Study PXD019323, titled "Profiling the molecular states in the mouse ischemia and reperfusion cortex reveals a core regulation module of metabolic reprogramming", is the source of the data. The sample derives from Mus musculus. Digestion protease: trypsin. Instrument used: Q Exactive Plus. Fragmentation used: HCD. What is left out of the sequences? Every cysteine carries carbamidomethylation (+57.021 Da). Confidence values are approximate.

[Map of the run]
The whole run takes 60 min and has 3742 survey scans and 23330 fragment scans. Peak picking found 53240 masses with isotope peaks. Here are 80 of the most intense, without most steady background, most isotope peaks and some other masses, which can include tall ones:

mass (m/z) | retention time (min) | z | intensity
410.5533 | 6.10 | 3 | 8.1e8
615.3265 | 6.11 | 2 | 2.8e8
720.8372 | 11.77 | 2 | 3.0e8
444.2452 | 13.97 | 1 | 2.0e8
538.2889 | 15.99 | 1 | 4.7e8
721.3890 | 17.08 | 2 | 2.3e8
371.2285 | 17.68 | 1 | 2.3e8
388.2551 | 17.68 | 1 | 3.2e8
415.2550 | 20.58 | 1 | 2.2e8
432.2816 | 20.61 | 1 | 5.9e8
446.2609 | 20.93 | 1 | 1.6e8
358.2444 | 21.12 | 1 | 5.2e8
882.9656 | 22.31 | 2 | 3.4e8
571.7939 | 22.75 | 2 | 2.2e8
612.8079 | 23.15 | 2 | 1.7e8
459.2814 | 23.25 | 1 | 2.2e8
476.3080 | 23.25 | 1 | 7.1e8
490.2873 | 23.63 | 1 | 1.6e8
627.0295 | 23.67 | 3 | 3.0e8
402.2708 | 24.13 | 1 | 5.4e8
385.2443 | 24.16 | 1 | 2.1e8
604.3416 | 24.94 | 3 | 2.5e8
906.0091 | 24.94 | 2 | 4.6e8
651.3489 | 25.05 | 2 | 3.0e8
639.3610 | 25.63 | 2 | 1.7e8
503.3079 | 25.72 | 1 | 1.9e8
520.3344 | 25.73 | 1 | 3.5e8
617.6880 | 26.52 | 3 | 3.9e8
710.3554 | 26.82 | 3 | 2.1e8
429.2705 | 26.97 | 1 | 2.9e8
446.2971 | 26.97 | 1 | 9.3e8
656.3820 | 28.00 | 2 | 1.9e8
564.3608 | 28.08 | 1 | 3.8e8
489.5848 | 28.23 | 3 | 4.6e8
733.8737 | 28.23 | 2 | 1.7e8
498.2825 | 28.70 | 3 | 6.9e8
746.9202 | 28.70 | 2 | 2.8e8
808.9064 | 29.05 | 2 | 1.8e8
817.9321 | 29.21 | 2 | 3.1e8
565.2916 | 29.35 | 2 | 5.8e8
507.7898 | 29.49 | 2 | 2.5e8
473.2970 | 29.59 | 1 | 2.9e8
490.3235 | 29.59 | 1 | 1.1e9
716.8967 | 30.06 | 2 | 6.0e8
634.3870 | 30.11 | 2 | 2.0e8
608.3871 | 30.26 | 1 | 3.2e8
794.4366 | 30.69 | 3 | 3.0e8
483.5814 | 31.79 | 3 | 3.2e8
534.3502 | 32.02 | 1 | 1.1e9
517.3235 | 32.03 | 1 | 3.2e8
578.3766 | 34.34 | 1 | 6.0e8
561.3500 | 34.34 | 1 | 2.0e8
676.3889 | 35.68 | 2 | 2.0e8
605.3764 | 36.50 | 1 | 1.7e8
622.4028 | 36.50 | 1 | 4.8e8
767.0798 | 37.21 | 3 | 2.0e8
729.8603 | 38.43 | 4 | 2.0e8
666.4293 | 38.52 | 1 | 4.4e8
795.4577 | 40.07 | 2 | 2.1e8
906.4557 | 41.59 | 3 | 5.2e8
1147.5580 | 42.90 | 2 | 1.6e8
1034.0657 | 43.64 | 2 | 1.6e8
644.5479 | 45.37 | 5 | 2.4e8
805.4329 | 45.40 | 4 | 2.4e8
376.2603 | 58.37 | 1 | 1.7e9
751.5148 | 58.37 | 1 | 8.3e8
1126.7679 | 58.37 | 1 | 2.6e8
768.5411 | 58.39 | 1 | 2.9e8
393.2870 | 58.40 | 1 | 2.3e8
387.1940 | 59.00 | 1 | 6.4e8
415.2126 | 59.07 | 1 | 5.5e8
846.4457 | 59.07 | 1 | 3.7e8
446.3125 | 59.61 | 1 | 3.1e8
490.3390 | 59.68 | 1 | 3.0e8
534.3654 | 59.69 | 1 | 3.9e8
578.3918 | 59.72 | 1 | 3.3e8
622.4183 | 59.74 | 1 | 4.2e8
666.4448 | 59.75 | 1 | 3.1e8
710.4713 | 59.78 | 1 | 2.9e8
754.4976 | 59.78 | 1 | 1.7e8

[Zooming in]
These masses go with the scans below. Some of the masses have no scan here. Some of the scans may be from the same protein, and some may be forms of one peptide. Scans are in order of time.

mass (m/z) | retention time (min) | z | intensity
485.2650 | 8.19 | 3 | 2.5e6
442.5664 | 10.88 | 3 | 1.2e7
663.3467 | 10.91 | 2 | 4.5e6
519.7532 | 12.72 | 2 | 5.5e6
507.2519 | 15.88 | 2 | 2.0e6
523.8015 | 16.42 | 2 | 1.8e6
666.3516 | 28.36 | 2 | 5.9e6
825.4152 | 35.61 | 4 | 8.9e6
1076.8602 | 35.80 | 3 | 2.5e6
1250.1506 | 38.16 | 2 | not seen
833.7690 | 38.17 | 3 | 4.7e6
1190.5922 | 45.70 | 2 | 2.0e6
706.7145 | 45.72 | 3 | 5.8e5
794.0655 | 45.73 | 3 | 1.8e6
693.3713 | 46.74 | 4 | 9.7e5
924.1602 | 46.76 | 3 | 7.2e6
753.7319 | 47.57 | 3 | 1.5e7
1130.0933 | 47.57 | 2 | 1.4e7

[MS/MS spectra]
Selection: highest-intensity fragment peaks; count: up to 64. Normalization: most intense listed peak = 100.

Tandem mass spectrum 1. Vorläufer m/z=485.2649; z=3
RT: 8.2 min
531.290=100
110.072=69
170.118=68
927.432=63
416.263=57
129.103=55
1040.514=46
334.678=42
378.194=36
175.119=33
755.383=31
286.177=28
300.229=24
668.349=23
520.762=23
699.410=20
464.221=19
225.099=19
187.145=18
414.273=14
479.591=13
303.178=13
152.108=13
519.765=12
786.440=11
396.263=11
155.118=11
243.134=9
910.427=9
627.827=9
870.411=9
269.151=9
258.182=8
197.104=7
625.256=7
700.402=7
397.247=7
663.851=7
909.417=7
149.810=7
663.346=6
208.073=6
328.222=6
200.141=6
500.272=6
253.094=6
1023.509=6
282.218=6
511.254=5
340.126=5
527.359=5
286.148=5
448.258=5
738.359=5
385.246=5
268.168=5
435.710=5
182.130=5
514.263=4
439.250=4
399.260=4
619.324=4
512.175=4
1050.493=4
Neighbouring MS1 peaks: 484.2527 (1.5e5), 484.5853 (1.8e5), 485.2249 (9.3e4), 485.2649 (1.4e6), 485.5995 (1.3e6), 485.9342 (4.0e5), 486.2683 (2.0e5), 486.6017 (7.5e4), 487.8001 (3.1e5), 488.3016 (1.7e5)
Fragment assignments: 175.119 y1 +R, 303.178 y2 +Q, 416.263 y3 +L, 531.290 y4 +D, 668.349 y5 +H, 334.678 y5^2, 755.383 y6 +S, 378.194 y6^2, 870.411 y7 +D, 435.710 y7^2, 927.432 y8 +G, 464.221 y8^2, 1040.514 y9 +L, 520.762 y9^2, 627.827 y10^2 +K(hib), 663.346 y11^2 +A, 200.141 b2 +KA, 414.273 b3 +K(hib), 527.359 b4 +L, 699.410 b6 +GD, 786.440 b7 +S, 519.765 b9^2 +HD, 286.148 y2-17, 514.263 y4-17, 738.359 y6-17, 909.417 y8-18, 182.130 b2-18, 396.263 b3-18, 397.247 b3-17, 511.254 b9-17^2, 479.591 prec-17^3, 197.104 int SH-28, 225.099 int SH, 253.094 int HD, 258.182 int AK(hib)-28, 286.177 int AK(hib), 300.229 int K(hib)L-28, 328.222 int K(hib)L, 340.126 int DSH, 385.246 int K(hib)LG, 399.260 int AK(hib)L, 500.272 int K(hib)LGD, 110.072 Imm-H, 663.851 y11^2+i
Proposed sequence: KAK(hib)LGDSHDLQR (90%)
Source protein: Spectrin alpha chain, non-erythrocytic 1 (Sptan1, P16546)

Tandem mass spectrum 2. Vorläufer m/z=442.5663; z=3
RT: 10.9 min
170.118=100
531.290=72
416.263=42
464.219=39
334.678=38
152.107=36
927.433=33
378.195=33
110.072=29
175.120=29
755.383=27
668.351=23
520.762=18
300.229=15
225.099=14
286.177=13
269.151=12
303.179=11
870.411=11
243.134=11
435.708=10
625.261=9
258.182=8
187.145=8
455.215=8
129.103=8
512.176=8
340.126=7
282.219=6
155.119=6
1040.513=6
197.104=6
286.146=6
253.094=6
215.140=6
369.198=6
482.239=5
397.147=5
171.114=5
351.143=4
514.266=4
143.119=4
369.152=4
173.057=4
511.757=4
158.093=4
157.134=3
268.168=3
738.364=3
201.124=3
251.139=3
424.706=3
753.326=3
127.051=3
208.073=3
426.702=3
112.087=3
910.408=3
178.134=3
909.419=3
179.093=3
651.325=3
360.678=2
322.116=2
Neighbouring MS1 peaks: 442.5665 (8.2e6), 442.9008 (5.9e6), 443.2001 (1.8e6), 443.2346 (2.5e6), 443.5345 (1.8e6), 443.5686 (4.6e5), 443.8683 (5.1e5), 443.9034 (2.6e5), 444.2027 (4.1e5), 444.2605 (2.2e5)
Compared with scan 1, this peptide measures about 128.10 Da lighter. Recurring here: scan 1's y6, y6^2, y7, y7^2, y8, y8^2, y9 and y9^2. Moved by the same mass: scan 1's b3 to 286.177 (b2 here).
Fragment assignments: 175.120 y1 +R, 303.179 y2 +Q, 416.263 y3 +L, 531.290 y4 +D, 668.351 y5 +H, 334.678 y5^2, 755.383 y6 +S, 378.195 y6^2, 870.411 y7 +D, 435.708 y7^2, 927.433 y8 +G, 464.219 y8^2, 1040.513 y9 +L, 520.762 y9^2, 286.177 b2 +AK(hib), 158.093 y1-17, 514.266 y4-17, 651.325 y5-17, 426.702 y7-18^2, 909.419 y8-18, 910.408 y8-17, 455.215 y8-18^2, 511.757 y9-18^2, 268.168 b2-18, 269.151 b2-17, 258.182 a2, 143.119 int LG-28, 171.114 int LG, 173.057 int GD, 197.104 int SH-28, 225.099 int SH, 253.094 int HD, 322.116 int DSH-18, 340.126 int DSH, 397.147 int GDSH, 110.072 Imm-H, 112.087 Imm-R-17
Proposed sequence: AK(hib)LGDSHDLQR (90%)
Source protein: Spectrin alpha chain, non-erythrocytic 1 (Sptan1, P16546)

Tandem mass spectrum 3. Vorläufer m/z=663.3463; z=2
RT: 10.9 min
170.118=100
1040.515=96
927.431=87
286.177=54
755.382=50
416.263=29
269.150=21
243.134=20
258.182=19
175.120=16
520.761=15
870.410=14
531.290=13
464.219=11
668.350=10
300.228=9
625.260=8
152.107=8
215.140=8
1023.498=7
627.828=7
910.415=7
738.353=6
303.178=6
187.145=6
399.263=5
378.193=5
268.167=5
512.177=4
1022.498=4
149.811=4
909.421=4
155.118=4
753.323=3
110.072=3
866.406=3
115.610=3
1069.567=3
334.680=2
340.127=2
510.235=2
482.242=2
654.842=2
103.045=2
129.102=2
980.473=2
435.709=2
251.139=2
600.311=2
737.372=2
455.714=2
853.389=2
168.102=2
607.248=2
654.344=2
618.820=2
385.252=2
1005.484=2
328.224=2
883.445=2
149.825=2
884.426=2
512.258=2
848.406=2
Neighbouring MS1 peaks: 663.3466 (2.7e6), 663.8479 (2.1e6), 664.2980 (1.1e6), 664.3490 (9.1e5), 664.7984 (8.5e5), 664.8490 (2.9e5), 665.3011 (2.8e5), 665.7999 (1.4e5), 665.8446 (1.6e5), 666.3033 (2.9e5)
Same neutral mass as scan 2, at another charge and at about the same time. The peaks in common include that scan's y6, y6^2, y7, y7^2, y8, y8^2, y9 and y9^2.
Fragment assignments: 175.120 y1 +R, 303.178 y2 +Q, 416.263 y3 +L, 531.290 y4 +D, 668.350 y5 +H, 334.680 y5^2, 755.382 y6 +S, 378.193 y6^2, 870.410 y7 +D, 435.709 y7^2, 927.431 y8 +G, 464.219 y8^2, 1040.515 y9 +L, 520.761 y9^2, 627.828 y10^2 +K(hib), 286.177 b2 +AK(hib), 399.263 b3 +L, 455.714 b8^2, 512.258 b9^2 +L, 737.372 y6-18, 738.353 y6-17, 853.389 y7-17, 909.421 y8-18, 1022.498 y9-18, 618.820 y10-18^2, 268.167 b2-18, 269.150 b2-17, 258.182 a2, 654.344 prec-18^2, 300.228 int K(hib)L-28, 328.224 int K(hib)L, 340.127 int DSH, 110.072 Imm-H, 654.842 prec-18^2+i
Proposed sequence: AK(hib)LGDSHDLQR (90%)
Source protein: Spectrin alpha chain, non-erythrocytic 1 (Sptan1, P16546)

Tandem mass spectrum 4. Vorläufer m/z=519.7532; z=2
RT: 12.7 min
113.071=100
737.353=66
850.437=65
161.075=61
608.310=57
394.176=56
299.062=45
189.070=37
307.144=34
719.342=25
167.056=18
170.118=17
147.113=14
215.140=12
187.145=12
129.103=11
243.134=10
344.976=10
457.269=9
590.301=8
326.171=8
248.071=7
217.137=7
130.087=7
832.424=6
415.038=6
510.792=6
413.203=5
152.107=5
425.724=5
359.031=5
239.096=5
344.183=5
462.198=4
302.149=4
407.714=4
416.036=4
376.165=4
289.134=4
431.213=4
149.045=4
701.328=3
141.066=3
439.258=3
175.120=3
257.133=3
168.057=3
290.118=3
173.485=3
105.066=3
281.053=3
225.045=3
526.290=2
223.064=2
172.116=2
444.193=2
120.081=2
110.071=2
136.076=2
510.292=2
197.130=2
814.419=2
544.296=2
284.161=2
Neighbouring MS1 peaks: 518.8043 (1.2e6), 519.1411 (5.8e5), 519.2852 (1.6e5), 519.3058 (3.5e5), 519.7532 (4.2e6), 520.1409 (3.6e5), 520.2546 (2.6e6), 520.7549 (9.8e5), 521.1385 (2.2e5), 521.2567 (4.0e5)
Fragment assignments: 147.113 y1 +K, 307.144 y2 +C, 394.176 y3 +S, 608.310 y4 +K(hib), 737.353 y5 +E, 850.437 y6 +L, 425.724 y6^2, 189.070 b2 +GM, 129.103 y1-18, 130.087 y1-17, 289.134 y2-18, 290.118 y2-17, 376.165 y3-18, 590.301 y4-18, 719.342 y5-18, 832.424 y6-18, 161.075 a2, 215.140 int LE-28, 243.134 int LE, 248.071 int SC, 326.171 int EK(hib)-18, 344.183 int EK(hib), 413.203 int EK(hib)S-18, 431.213 int EK(hib)S, 439.258 int LEK(hib)-18, 457.269 int LEK(hib), 544.296 int LEK(hib)S
Proposed sequence: GMLEK(hib)SCK (90%)
Source protein: Spectrin alpha chain, non-erythrocytic 1 (Sptan1, P16546)

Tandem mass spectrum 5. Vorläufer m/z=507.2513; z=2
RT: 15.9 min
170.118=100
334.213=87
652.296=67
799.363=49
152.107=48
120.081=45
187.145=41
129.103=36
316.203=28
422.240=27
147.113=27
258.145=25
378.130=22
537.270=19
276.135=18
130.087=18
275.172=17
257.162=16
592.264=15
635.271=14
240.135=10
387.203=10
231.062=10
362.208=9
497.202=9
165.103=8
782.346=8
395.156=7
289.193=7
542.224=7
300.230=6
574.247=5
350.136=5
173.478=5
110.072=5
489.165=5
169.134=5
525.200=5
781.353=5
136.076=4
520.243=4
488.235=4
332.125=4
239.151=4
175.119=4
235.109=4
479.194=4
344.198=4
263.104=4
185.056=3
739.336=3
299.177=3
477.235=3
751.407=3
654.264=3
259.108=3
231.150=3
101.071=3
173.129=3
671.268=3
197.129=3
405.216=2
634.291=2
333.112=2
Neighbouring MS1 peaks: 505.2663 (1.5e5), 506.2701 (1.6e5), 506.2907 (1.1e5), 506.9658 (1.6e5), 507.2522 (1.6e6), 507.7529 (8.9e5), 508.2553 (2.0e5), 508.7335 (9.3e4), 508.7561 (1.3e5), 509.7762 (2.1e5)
Fragment assignments: 147.113 y1 +K, 275.172 y2 +Q, 422.240 y3 +F, 537.270 y4 +D, 652.296 y5 +D, 799.363 y6 +F, 362.208 b2 +K(hib)F, 477.235 b3 +D, 592.264 b4 +D, 739.336 b5 +F, 129.103 y1-18, 130.087 y1-17, 257.162 y2-18, 258.145 y2-17, 405.216 y3-17, 520.243 y4-17, 634.291 y5-18, 635.271 y5-17, 781.353 y6-18, 344.198 b2-18, 574.247 b4-18, 187.145 a1, 334.213 a2, 231.062 int DD, 235.109 int FD-28, 263.104 int FD, 276.135 int FQ, 378.130 int FDD, 525.200 int FDDF, 101.071 Imm-Q, 120.081 Imm-F
Proposed sequence: K(hib)FDDFQK (90%)
Source protein: Spectrin alpha chain, non-erythrocytic 1 (Sptan1, P16546)

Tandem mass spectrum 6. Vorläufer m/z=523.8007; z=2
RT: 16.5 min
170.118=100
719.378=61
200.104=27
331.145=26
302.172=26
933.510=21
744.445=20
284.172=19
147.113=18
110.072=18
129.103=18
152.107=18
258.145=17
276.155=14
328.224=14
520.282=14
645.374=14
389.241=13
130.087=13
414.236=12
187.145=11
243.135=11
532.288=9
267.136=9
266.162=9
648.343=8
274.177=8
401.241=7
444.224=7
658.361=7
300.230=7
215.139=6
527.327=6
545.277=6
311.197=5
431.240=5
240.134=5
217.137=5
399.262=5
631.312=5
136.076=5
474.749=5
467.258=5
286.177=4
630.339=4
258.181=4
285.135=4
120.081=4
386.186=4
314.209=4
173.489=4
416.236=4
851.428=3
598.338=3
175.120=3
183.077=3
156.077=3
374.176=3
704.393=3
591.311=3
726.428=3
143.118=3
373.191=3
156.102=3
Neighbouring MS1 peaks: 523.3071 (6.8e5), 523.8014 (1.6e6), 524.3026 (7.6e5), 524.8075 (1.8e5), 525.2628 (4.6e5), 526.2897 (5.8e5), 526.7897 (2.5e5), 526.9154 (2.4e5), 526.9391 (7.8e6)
Fragment assignments: 147.113 y1 +K, 276.155 y2 +E, 389.241 y3 +I, 520.282 y4 +M, 648.343 y5 +Q, 719.378 y6 +A, 933.510 y7 +K(hib), 467.258 y7^2, 328.224 b2 +LK(hib), 399.262 b3 +A, 658.361 b5 +QM, 129.103 y1-18, 130.087 y1-17, 258.145 y2-18, 631.312 y5-17, 311.197 b2-17, 300.230 a2, 331.145 int AQM, 373.191 int QMI, 374.176 int MIE, 414.236 int K(hib)AQ, 545.277 int K(hib)AQM
Proposed sequence: LK(hib)AQMIEK (90%)
Source protein: Spectrin alpha chain, non-erythrocytic 1 (Sptan1, P16546)

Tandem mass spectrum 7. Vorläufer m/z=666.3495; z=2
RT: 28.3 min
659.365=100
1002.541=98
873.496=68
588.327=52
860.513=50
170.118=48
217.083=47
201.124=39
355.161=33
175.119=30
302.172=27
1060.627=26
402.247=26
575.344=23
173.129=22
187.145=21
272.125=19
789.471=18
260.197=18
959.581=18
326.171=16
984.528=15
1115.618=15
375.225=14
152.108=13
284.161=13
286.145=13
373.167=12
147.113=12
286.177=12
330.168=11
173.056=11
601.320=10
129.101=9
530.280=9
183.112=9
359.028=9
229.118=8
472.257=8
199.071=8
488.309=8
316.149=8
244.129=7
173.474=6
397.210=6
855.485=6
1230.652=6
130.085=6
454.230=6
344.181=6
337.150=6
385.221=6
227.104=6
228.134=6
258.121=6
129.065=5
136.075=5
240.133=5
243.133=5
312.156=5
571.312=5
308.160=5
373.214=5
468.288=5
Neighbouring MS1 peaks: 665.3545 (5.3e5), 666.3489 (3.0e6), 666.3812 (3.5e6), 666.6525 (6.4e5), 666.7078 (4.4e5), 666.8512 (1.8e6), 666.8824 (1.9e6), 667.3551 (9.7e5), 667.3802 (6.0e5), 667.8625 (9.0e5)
Fragment assignments: 175.119 y1 +R, 402.247 y3 +VQ, 588.327 y4 +W, 659.365 y5 +A, 873.496 y6 +K(hib), 1002.541 y7 +E, 1115.618 y8 +L, 1230.652 y9 +D, 217.083 b2 +TD, 330.168 b3 +L, 385.221 y3-17, 984.528 y7-18, 199.071 b2-18, 312.156 b3-18, 302.172 a3, 201.124 int DL-28, 228.134 int VQ, 229.118 int DL, 243.133 int LE, 286.177 int K(hib)A, 326.171 int EK(hib)-18, 344.181 int EK(hib), 472.257 int K(hib)AW
Proposed sequence: TDLEK(hib)AWVQR (90%)
Source protein: Spectrin alpha chain, non-erythrocytic 1 (Sptan1, P16546)

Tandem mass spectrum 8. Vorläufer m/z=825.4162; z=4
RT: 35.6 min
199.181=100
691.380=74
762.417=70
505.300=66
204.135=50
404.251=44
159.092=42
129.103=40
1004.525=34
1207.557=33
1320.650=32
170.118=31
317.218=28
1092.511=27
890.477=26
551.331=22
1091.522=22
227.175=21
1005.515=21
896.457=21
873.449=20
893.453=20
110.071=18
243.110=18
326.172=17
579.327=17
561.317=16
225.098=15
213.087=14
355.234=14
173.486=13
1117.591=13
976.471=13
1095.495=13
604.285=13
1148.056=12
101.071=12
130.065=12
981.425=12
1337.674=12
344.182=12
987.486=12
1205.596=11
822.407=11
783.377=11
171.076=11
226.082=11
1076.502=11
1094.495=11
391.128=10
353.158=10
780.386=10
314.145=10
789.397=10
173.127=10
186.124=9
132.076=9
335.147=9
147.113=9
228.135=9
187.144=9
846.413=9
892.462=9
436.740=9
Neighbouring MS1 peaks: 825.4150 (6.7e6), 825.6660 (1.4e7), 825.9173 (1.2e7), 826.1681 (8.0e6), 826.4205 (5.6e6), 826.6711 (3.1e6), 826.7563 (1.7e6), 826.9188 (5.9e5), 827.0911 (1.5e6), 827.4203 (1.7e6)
Fragment assignments: 147.113 y1 +K, 204.135 y2 +G, 317.218 y3 +L, 404.251 y4 +S, 505.300 y5 +T, 691.380 y6 +W, 762.417 y7 +A, 890.477 y8 +Q, 1004.525 y9 +N, 1117.591 y10 +L, 227.175 b2 +LI, 355.234 b3 +Q, 579.327 b5 +SH, 892.462 b8 +PES, 1207.557 b11 +AED, 604.285 b11^2, 1320.650 b12 +L, 789.397 b14^2 +KE, 896.457 b15^2 +K(hib), 976.471 b16^2 +C, 1091.522 b18^2 +TE, 1148.056 b19^2 +L, 846.413 b21^3 +NQ, 129.103 y1-18, 186.124 y2-18, 873.449 y8-17, 436.740 y8-18^2, 987.486 y9-17, 561.317 b5-18, 780.386 b14-18^2, 199.181 a2, 551.331 a5, 225.098 int SH, 228.135 int LN, 243.110 int NQ, 314.145 int NQA, 326.172 int EK(hib)-18, 335.147 int QSH-18, 344.182 int EK(hib), 353.158 int QSH, 391.128 int CTE, 101.071 Imm-Q, 110.071 Imm-H, 159.092 Imm-W
Proposed sequence: LIQSHPESAEDLKEK(hib)CTELNQAWTSLGK (85%)
Source protein: Spectrin alpha chain, non-erythrocytic 1 (Sptan1, P16546)

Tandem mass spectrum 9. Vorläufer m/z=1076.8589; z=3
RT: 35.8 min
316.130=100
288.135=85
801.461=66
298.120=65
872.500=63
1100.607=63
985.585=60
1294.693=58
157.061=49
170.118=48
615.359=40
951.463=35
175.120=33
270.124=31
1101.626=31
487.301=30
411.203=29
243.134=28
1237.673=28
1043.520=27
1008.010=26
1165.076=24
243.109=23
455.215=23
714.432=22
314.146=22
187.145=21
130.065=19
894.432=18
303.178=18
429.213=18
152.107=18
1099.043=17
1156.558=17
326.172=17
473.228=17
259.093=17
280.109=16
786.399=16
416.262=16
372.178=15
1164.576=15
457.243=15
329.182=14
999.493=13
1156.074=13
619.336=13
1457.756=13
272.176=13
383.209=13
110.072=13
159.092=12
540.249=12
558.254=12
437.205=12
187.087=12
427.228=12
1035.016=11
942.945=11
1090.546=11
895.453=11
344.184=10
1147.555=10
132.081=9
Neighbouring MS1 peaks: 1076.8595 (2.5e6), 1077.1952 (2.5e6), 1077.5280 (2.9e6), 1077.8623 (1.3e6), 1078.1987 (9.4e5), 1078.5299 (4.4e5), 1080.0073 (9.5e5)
Fragment assignments: 175.120 y1 +R, 303.178 y2 +Q, 416.262 y3 +L, 487.301 y4 +A, 615.359 y5 +Q, 714.432 y6 +V, 801.461 y7 +S, 872.500 y8 +A, 985.585 y9 +L, 1100.607 y10 +D, 1237.673 y11 +H, 619.336 y11^2, 1294.693 y12 +G, 1457.756 y13 +Y, 786.399 y14^2 +N, 894.432 y16^2 +TD, 951.463 y17^2 +N, 1008.010 y18^2 +L, 1043.520 y19^2 +A, 1164.576 y21^2 +NQ, 316.130 b2 +EW, 429.213 b3 +I, 558.254 b4 +E, 942.945 y17-17^2, 999.493 y18-17^2, 1035.016 y19-17^2, 1099.043 y20-17^2, 1156.074 y21-17^2, 298.120 b2-18, 411.203 b3-18, 540.249 b4-18, 288.135 a2, 243.109 int NQ, 243.134 int IE, 259.093 int EE, 314.146 int NQA, 326.172 int EK(hib)-18, 329.182 int K(hib)N, 344.184 int EK(hib), 372.178 int IEE, 427.228 int NQAL, 455.215 int EEK(hib)-18, 457.243 int K(hib)NQ, 473.228 int EEK(hib), 110.072 Imm-H, 159.092 Imm-W, 1165.076 y21^2+i
Proposed sequence: EWIEEK(hib)NQALNTDNYGHDLASVQALQR (90%)
Source protein: Spectrin alpha chain, non-erythrocytic 1 (Sptan1, P16546)

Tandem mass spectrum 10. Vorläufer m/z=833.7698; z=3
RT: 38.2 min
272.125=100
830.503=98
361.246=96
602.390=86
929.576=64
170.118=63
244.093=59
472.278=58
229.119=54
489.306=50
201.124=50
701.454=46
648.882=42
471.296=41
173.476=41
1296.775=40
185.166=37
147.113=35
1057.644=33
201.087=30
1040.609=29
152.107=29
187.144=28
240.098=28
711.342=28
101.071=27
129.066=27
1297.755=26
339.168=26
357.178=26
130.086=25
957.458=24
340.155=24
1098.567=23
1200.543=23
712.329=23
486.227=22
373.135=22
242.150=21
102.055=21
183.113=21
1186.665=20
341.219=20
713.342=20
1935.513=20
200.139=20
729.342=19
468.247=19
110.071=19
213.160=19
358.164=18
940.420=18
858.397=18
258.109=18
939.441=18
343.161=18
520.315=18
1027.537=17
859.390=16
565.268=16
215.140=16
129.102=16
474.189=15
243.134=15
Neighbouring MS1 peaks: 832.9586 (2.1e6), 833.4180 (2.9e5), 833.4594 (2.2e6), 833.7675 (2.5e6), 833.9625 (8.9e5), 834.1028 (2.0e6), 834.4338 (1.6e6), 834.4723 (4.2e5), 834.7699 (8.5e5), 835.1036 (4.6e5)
Fragment assignments: 147.113 y1 +K, 361.246 y2 +K(hib), 489.306 y3 +Q, 602.390 y4 +L, 701.454 y5 +V, 830.503 y6 +E, 929.576 y7 +V, 1057.644 y8 +Q, 1186.665 y9 +E, 201.087 b2 +EA, 272.125 b3 +A, 729.342 b7, 858.397 b8 +E, 957.458 b9 +V, 1200.543 b12 +GAD, 129.102 y1-18, 130.086 y1-17, 471.296 y3-18, 472.278 y3-17, 1040.609 y8-17, 520.315 y8-18^2, 468.247 b5-18, 711.342 b7-18, 939.441 b9-18, 940.420 b9-17, 102.055 a1, 129.066 int GA, 185.166 int VL-28, 187.144 int LT-28, 201.124 int EV-28, 213.160 int VL, 215.140 int LT, 229.119 int EV, 240.098 int EQ-18, 242.150 int LQ, 243.134 int LE, 244.093 int NE, 258.109 int EQ, 339.168 int EQV-18, 341.219 int VLQ, 343.161 int VGAD, 357.178 int EQV, 358.164 int EEV, 373.135 int NEE, 101.071 Imm-Q
Proposed sequence: EAALTNEEVGADLEQVEVLQK(hib)K (90%)
Source protein: Spectrin alpha chain, non-erythrocytic 1 (Sptan1, P16546)

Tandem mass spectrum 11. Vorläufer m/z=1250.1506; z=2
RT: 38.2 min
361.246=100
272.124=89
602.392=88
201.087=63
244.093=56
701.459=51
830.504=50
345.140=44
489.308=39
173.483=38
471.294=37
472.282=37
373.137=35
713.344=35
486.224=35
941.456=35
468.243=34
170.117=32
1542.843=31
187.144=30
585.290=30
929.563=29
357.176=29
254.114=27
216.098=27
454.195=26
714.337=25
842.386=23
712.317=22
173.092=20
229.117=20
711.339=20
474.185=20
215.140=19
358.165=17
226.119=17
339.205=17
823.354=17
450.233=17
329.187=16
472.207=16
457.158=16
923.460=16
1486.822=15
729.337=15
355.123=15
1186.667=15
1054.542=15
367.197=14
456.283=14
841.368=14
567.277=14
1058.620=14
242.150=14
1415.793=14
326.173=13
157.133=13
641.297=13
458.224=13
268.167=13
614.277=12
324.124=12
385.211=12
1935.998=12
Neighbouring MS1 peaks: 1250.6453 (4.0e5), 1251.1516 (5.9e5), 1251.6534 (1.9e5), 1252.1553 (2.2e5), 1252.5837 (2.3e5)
Same neutral mass as scan 10, in a different charge state and at about the same time. Recurring here: that scan's b7, y2, y3, y4, y5, y6, y7 and y9.
Fragment assignments: 361.246 y2 +K(hib)K, 489.308 y3 +Q, 602.392 y4 +L, 701.459 y5 +V, 830.504 y6 +E, 929.563 y7 +V, 1186.667 y9 +EQ, 1542.843 y13, 201.087 b2 +EA, 272.124 b3 +A, 385.211 b4 +L, 729.337 b7 +TNE, 471.294 y3-18, 472.282 y3-17, 254.114 b3-18, 367.197 b4-18, 468.243 b5-18, 711.339 b7-18, 712.317 b7-17, 841.368 b8-17, 173.092 a2, 187.144 int LT-28, 215.140 int LT, 216.098 int TN, 229.117 int EV, 242.150 int LQ, 244.093 int NE, 345.140 int TNE, 355.123 int NEE-18, 357.176 int EQV, 358.165 int EEV, 373.137 int NEE, 456.283 int LQK(hib), 458.224 int LTNE, 472.207 int NEEV, 474.185 int TNEE, 486.224 int DLEQ
Proposed sequence: EAALTNEEVGADLEQVEVLQK(hib)K (50%); EAALTNEEVGADLEQVEVLQKK(hib) (35%)
The doubt is over which residue is modified.
Source protein: Spectrin alpha chain, non-erythrocytic 1 (Sptan1, P16546)

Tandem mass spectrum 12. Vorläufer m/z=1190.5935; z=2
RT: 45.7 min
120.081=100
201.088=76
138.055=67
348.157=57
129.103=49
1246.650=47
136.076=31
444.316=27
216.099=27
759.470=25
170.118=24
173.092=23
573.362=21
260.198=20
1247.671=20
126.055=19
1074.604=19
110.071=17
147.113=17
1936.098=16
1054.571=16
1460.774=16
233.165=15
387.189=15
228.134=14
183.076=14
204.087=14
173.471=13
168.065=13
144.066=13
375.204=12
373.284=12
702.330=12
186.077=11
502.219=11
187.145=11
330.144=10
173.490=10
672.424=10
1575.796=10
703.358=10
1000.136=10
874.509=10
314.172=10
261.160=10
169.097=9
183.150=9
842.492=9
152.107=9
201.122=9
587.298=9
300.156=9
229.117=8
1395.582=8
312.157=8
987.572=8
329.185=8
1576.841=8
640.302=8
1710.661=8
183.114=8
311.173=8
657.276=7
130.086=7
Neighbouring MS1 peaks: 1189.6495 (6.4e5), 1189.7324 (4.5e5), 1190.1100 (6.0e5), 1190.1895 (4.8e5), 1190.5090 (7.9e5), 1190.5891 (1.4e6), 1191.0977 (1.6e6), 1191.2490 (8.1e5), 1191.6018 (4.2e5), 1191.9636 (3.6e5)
Fragment assignments: 147.113 y1 +K, 260.198 y2 +I, 373.284 y3 +L, 444.316 y4 +A, 573.362 y5 +E, 672.424 y6 +V, 759.470 y7 +S, 987.572 y9 +LD, 1074.604 y10 +S, 1246.650 y12 +GD, 1460.774 y13 +K(hib), 1575.796 y14 +D, 201.088 b2 +EA, 348.157 b3 +F, 129.103 y1-18, 130.086 y1-17, 183.076 b2-18, 330.144 b3-18, 173.092 a2, 183.114 int SL-18, 201.122 int SL, 216.099 int NT, 228.134 int LN, 229.117 int LD, 233.165 int FL-28, 261.160 int FL, 300.156 int VEA, 311.173 int LNT-18, 314.172 int EAL, 329.185 int LNT, 375.204 int FLN, 387.189 int DK(hib)G, 120.081 Imm-F
Proposed sequence: EAFLNTEDK(hib)GDSLDSVEALIK (90%)
Source protein: Spectrin alpha chain, non-erythrocytic 1 (Sptan1, P16546)

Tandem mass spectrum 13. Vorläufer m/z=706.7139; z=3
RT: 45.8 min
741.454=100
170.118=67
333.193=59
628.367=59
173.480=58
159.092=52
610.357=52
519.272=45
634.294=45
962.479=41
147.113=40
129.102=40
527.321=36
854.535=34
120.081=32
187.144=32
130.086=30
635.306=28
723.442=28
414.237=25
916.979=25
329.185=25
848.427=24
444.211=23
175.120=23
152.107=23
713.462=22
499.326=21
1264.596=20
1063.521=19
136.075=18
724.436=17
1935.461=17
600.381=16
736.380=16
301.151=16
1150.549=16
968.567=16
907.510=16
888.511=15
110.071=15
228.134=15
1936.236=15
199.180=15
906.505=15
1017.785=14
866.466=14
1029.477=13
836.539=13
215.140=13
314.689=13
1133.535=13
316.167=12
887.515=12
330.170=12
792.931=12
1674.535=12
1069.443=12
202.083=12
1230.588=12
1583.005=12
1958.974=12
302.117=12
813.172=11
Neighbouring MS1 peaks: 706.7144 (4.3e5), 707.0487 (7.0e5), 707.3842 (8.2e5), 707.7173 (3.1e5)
Fragment assignments: 147.113 y1 +K, 333.193 y2 +W, 519.272 y3 +W, 634.294 y4 +D, 848.427 y5 +K(hib), 962.479 y6 +N, 1063.521 y7 +T, 1150.549 y8 +S, 1264.596 y9 +N, 301.151 b3 +KGD, 414.237 b4 +I, 527.321 b5 +L, 628.367 b6 +T, 314.689 b6^2, 741.454 b7 +L, 854.535 b8 +L, 968.567 b9 +N, 129.102 y1-18, 130.086 y1-17, 316.167 y2-17, 1133.535 y8-17, 610.357 b6-18, 723.442 b7-18, 724.436 b7-17, 836.539 b8-18, 499.326 a5, 187.144 int LT-28, 202.083 int NS, 215.140 int LT, 228.134 int LN, 329.185 int NK(hib), 444.211 int NK(hib)D, 159.092 Imm-W
Proposed sequence: KGDILTLLNSTNK(hib)DWWK (90%)
Source protein: Spectrin alpha chain, non-erythrocytic 1 (Sptan1, P16546)

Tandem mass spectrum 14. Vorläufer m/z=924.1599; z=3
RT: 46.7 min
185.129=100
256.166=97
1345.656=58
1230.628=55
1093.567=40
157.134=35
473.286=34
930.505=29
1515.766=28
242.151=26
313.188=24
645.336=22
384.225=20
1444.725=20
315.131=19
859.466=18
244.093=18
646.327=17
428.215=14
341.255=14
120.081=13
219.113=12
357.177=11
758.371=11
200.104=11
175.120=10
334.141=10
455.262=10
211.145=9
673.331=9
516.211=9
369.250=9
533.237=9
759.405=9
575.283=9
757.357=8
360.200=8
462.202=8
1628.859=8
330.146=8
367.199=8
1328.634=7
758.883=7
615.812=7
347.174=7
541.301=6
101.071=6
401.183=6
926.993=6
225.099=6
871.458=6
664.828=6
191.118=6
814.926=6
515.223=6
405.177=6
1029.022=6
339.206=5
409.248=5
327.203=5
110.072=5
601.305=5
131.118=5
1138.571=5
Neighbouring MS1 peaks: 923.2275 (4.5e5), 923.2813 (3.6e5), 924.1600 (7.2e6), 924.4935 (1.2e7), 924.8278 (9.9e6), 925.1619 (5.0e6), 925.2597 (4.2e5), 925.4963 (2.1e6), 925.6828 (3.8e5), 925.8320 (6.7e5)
Fragment assignments: 175.120 y1 +R, 360.200 y3 +AN, 473.286 y4 +I, 645.336 y6 +GD, 859.466 y7 +K(hib), 930.505 y8 +A, 1093.567 y9 +Y, 1230.628 y10 +H, 615.812 y10^2, 1345.656 y11 +D, 673.331 y11^2, 1444.725 y12 +V, 1515.766 y13 +A, 1628.859 y14 +I, 814.926 y14^2, 185.129 b2 +IA, 256.166 b3 +A, 369.250 b4 +L, 1328.634 y11-17, 926.993 y16-17^2, 157.134 a2, 341.255 a4, 191.118 int AF-28, 200.104 int QA, 219.113 int AF, 242.151 int LQ, 244.093 int DQ, 313.188 int ALQ, 315.131 int ADQ, 334.141 int FAD, 347.174 int QAF, 357.177 int DQL, 384.225 int AALQ, 405.177 int AFAD, 428.215 int ADQL, 462.202 int FADQ, 515.223 int VDHY, 101.071 Imm-Q, 110.072 Imm-H, 120.081 Imm-F
Proposed sequence: IAALQAFADQLIAVDHYAK(hib)GDIANR (90%)
Source protein: Spectrin alpha chain, non-erythrocytic 1 (Sptan1, P16546)

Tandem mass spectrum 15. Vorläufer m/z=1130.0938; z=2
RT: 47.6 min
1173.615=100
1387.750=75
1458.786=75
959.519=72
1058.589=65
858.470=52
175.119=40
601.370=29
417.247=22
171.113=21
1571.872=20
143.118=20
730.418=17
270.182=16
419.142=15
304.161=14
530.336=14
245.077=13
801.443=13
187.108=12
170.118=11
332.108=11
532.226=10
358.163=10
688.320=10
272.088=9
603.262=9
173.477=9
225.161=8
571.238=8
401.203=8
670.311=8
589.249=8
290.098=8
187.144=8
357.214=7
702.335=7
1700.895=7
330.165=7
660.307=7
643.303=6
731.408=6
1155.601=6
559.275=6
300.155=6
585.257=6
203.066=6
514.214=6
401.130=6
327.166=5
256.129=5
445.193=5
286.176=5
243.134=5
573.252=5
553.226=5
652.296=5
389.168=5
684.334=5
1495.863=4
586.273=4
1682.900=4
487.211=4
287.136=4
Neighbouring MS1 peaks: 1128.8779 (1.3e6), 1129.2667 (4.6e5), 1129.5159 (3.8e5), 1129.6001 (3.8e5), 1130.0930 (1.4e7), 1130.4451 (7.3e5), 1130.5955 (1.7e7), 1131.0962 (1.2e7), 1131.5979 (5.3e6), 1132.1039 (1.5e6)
Fragment assignments: 175.119 y1 +R, 304.161 y2 +E, 417.247 y3 +L, 530.336 y4 +L, 601.370 y5 +A, 730.418 y6 +E, 801.443 y7 +A, 858.470 y8 +G, 959.519 y9 +T, 1058.589 y10 +V, 1173.615 y11 +D, 1387.750 y12 +K(hib), 1458.786 y13 +A, 1571.872 y14 +L, 171.113 b2 +GL, 270.182 b3 +V, 357.214 b4 +S, 559.275 b6 +SD, 688.320 b7 +E, 287.136 y2-17, 1155.601 y11-18, 1682.900 y15-18, 670.311 b7-18, 143.118 a2, 187.108 int VS, 203.066 int SD, 243.134 int EL, 245.077 int DE, 272.088 int SSD-18, 286.176 int AK(hib), 290.098 int SSD, 330.165 int K(hib)D, 332.108 int SDE, 358.163 int DEL, 389.168 int VSSD, 401.203 int AK(hib)D, 419.142 int SSDE, 445.193 int SDEL
Proposed sequence: GLVSSDELAK(hib)DVTGAEALLER (90%)
Source protein: Spectrin alpha chain, non-erythrocytic 1 (Sptan1, P16546)

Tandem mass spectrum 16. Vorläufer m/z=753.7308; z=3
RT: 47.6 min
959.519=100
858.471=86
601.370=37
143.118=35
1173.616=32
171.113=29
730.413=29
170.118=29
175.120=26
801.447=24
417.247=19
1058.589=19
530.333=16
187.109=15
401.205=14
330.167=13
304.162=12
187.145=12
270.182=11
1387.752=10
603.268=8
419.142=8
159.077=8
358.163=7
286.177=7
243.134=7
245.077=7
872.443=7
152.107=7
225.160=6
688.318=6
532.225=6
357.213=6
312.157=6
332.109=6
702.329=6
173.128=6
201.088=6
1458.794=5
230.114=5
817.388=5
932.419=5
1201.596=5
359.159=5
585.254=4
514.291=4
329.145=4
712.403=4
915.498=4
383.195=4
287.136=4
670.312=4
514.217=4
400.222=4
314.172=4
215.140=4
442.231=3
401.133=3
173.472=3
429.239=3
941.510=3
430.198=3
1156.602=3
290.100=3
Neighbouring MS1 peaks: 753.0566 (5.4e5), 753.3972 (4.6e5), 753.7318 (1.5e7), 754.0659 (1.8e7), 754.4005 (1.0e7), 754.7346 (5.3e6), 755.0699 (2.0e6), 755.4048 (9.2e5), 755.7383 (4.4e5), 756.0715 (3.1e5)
The same neutral mass as scan 15, in a different charge state and at about the same time. Shared peaks include scan 15's y6, y7, y8, y9, y10, y11, y12 and y13.
Fragment assignments: 175.120 y1 +R, 304.162 y2 +E, 417.247 y3 +L, 530.333 y4 +L, 601.370 y5 +A, 730.413 y6 +E, 801.447 y7 +A, 858.471 y8 +G, 959.519 y9 +T, 1058.589 y10 +V, 1173.616 y11 +D, 1387.752 y12 +K(hib), 1458.794 y13 +A, 171.113 b2 +GL, 270.182 b3 +V, 357.213 b4 +S, 688.318 b7 +SDE, 872.443 b9 +LA, 1201.596 b11 +K(hib)D, 287.136 y2-17, 400.222 y3-17, 712.403 y6-18, 941.510 y9-18, 1156.602 y11-17, 670.312 b7-18, 143.118 a2, 159.077 int TG, 187.109 int VS, 201.088 int AE, 215.140 int EL-28, 230.114 int TGA, 243.134 int EL, 245.077 int DE, 286.177 int AK(hib), 290.100 int SSD, 314.172 int ELA, 329.145 int GAEA, 330.167 int K(hib)D, 332.109 int SDE, 358.163 int DEL, 359.159 int TGAE, 401.205 int AK(hib)D, 419.142 int SSDE, 429.239 int K(hib)DV, 514.291 int LAK(hib)D
Proposed sequence: GLVSSDELAK(hib)DVTGAEALLER (90%)
Source protein: Spectrin alpha chain, non-erythrocytic 1 (Sptan1, P16546)

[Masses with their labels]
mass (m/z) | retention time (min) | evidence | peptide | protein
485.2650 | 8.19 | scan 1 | KAK(hib)LGDSHDLQR | Sptan1
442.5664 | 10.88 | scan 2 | AK(hib)LGDSHDLQR | Sptan1
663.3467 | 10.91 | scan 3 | AK(hib)LGDSHDLQR | Sptan1
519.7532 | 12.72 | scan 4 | GMLEK(hib)SCK | Sptan1
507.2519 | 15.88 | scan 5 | K(hib)FDDFQK | Sptan1
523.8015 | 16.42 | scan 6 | LK(hib)AQMIEK | Sptan1
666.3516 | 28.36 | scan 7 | TDLEK(hib)AWVQR | Sptan1
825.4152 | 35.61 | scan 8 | LIQSHPESAEDLKEK(hib)CTELNQAWTSLGK | Sptan1
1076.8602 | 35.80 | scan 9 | EWIEEK(hib)NQALNTDNYGHDLASVQALQR | Sptan1
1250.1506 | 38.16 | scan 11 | EAALTNEEVGADLEQVEVLQK(hib)K (site uncertain) | Sptan1
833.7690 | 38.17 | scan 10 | EAALTNEEVGADLEQVEVLQK(hib)K | Sptan1
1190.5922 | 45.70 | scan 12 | EAFLNTEDK(hib)GDSLDSVEALIK | Sptan1
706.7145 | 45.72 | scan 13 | KGDILTLLNSTNK(hib)DWWK | Sptan1
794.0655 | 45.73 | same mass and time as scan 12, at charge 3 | EAFLNTEDK(hib)GDSLDSVEALIK | Sptan1
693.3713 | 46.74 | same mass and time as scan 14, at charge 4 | IAALQAFADQLIAVDHYAK(hib)GDIANR | Sptan1
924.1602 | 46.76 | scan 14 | IAALQAFADQLIAVDHYAK(hib)GDIANR | Sptan1
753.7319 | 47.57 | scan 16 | GLVSSDELAK(hib)DVTGAEALLER | Sptan1
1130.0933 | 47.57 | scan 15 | GLVSSDELAK(hib)DVTGAEALLER | Sptan1

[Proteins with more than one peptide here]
- Scans 1, 2, 3, 4, 5, 6, 7, 8, 9, 10, 11, 12, 13, 14, 15 and 16: 13 peptides of Spectrin alpha chain, non-erythrocytic 1 (Sptan1, P16546). These scans cover residues 990-1006, 1085-1092, 1111-1138, 1247-1273, 1299-1326, 1332-1343, 1360-1380, 1428-1437, 1465-1485, 1501-1525 and 1536-1543 of its 2472 residues.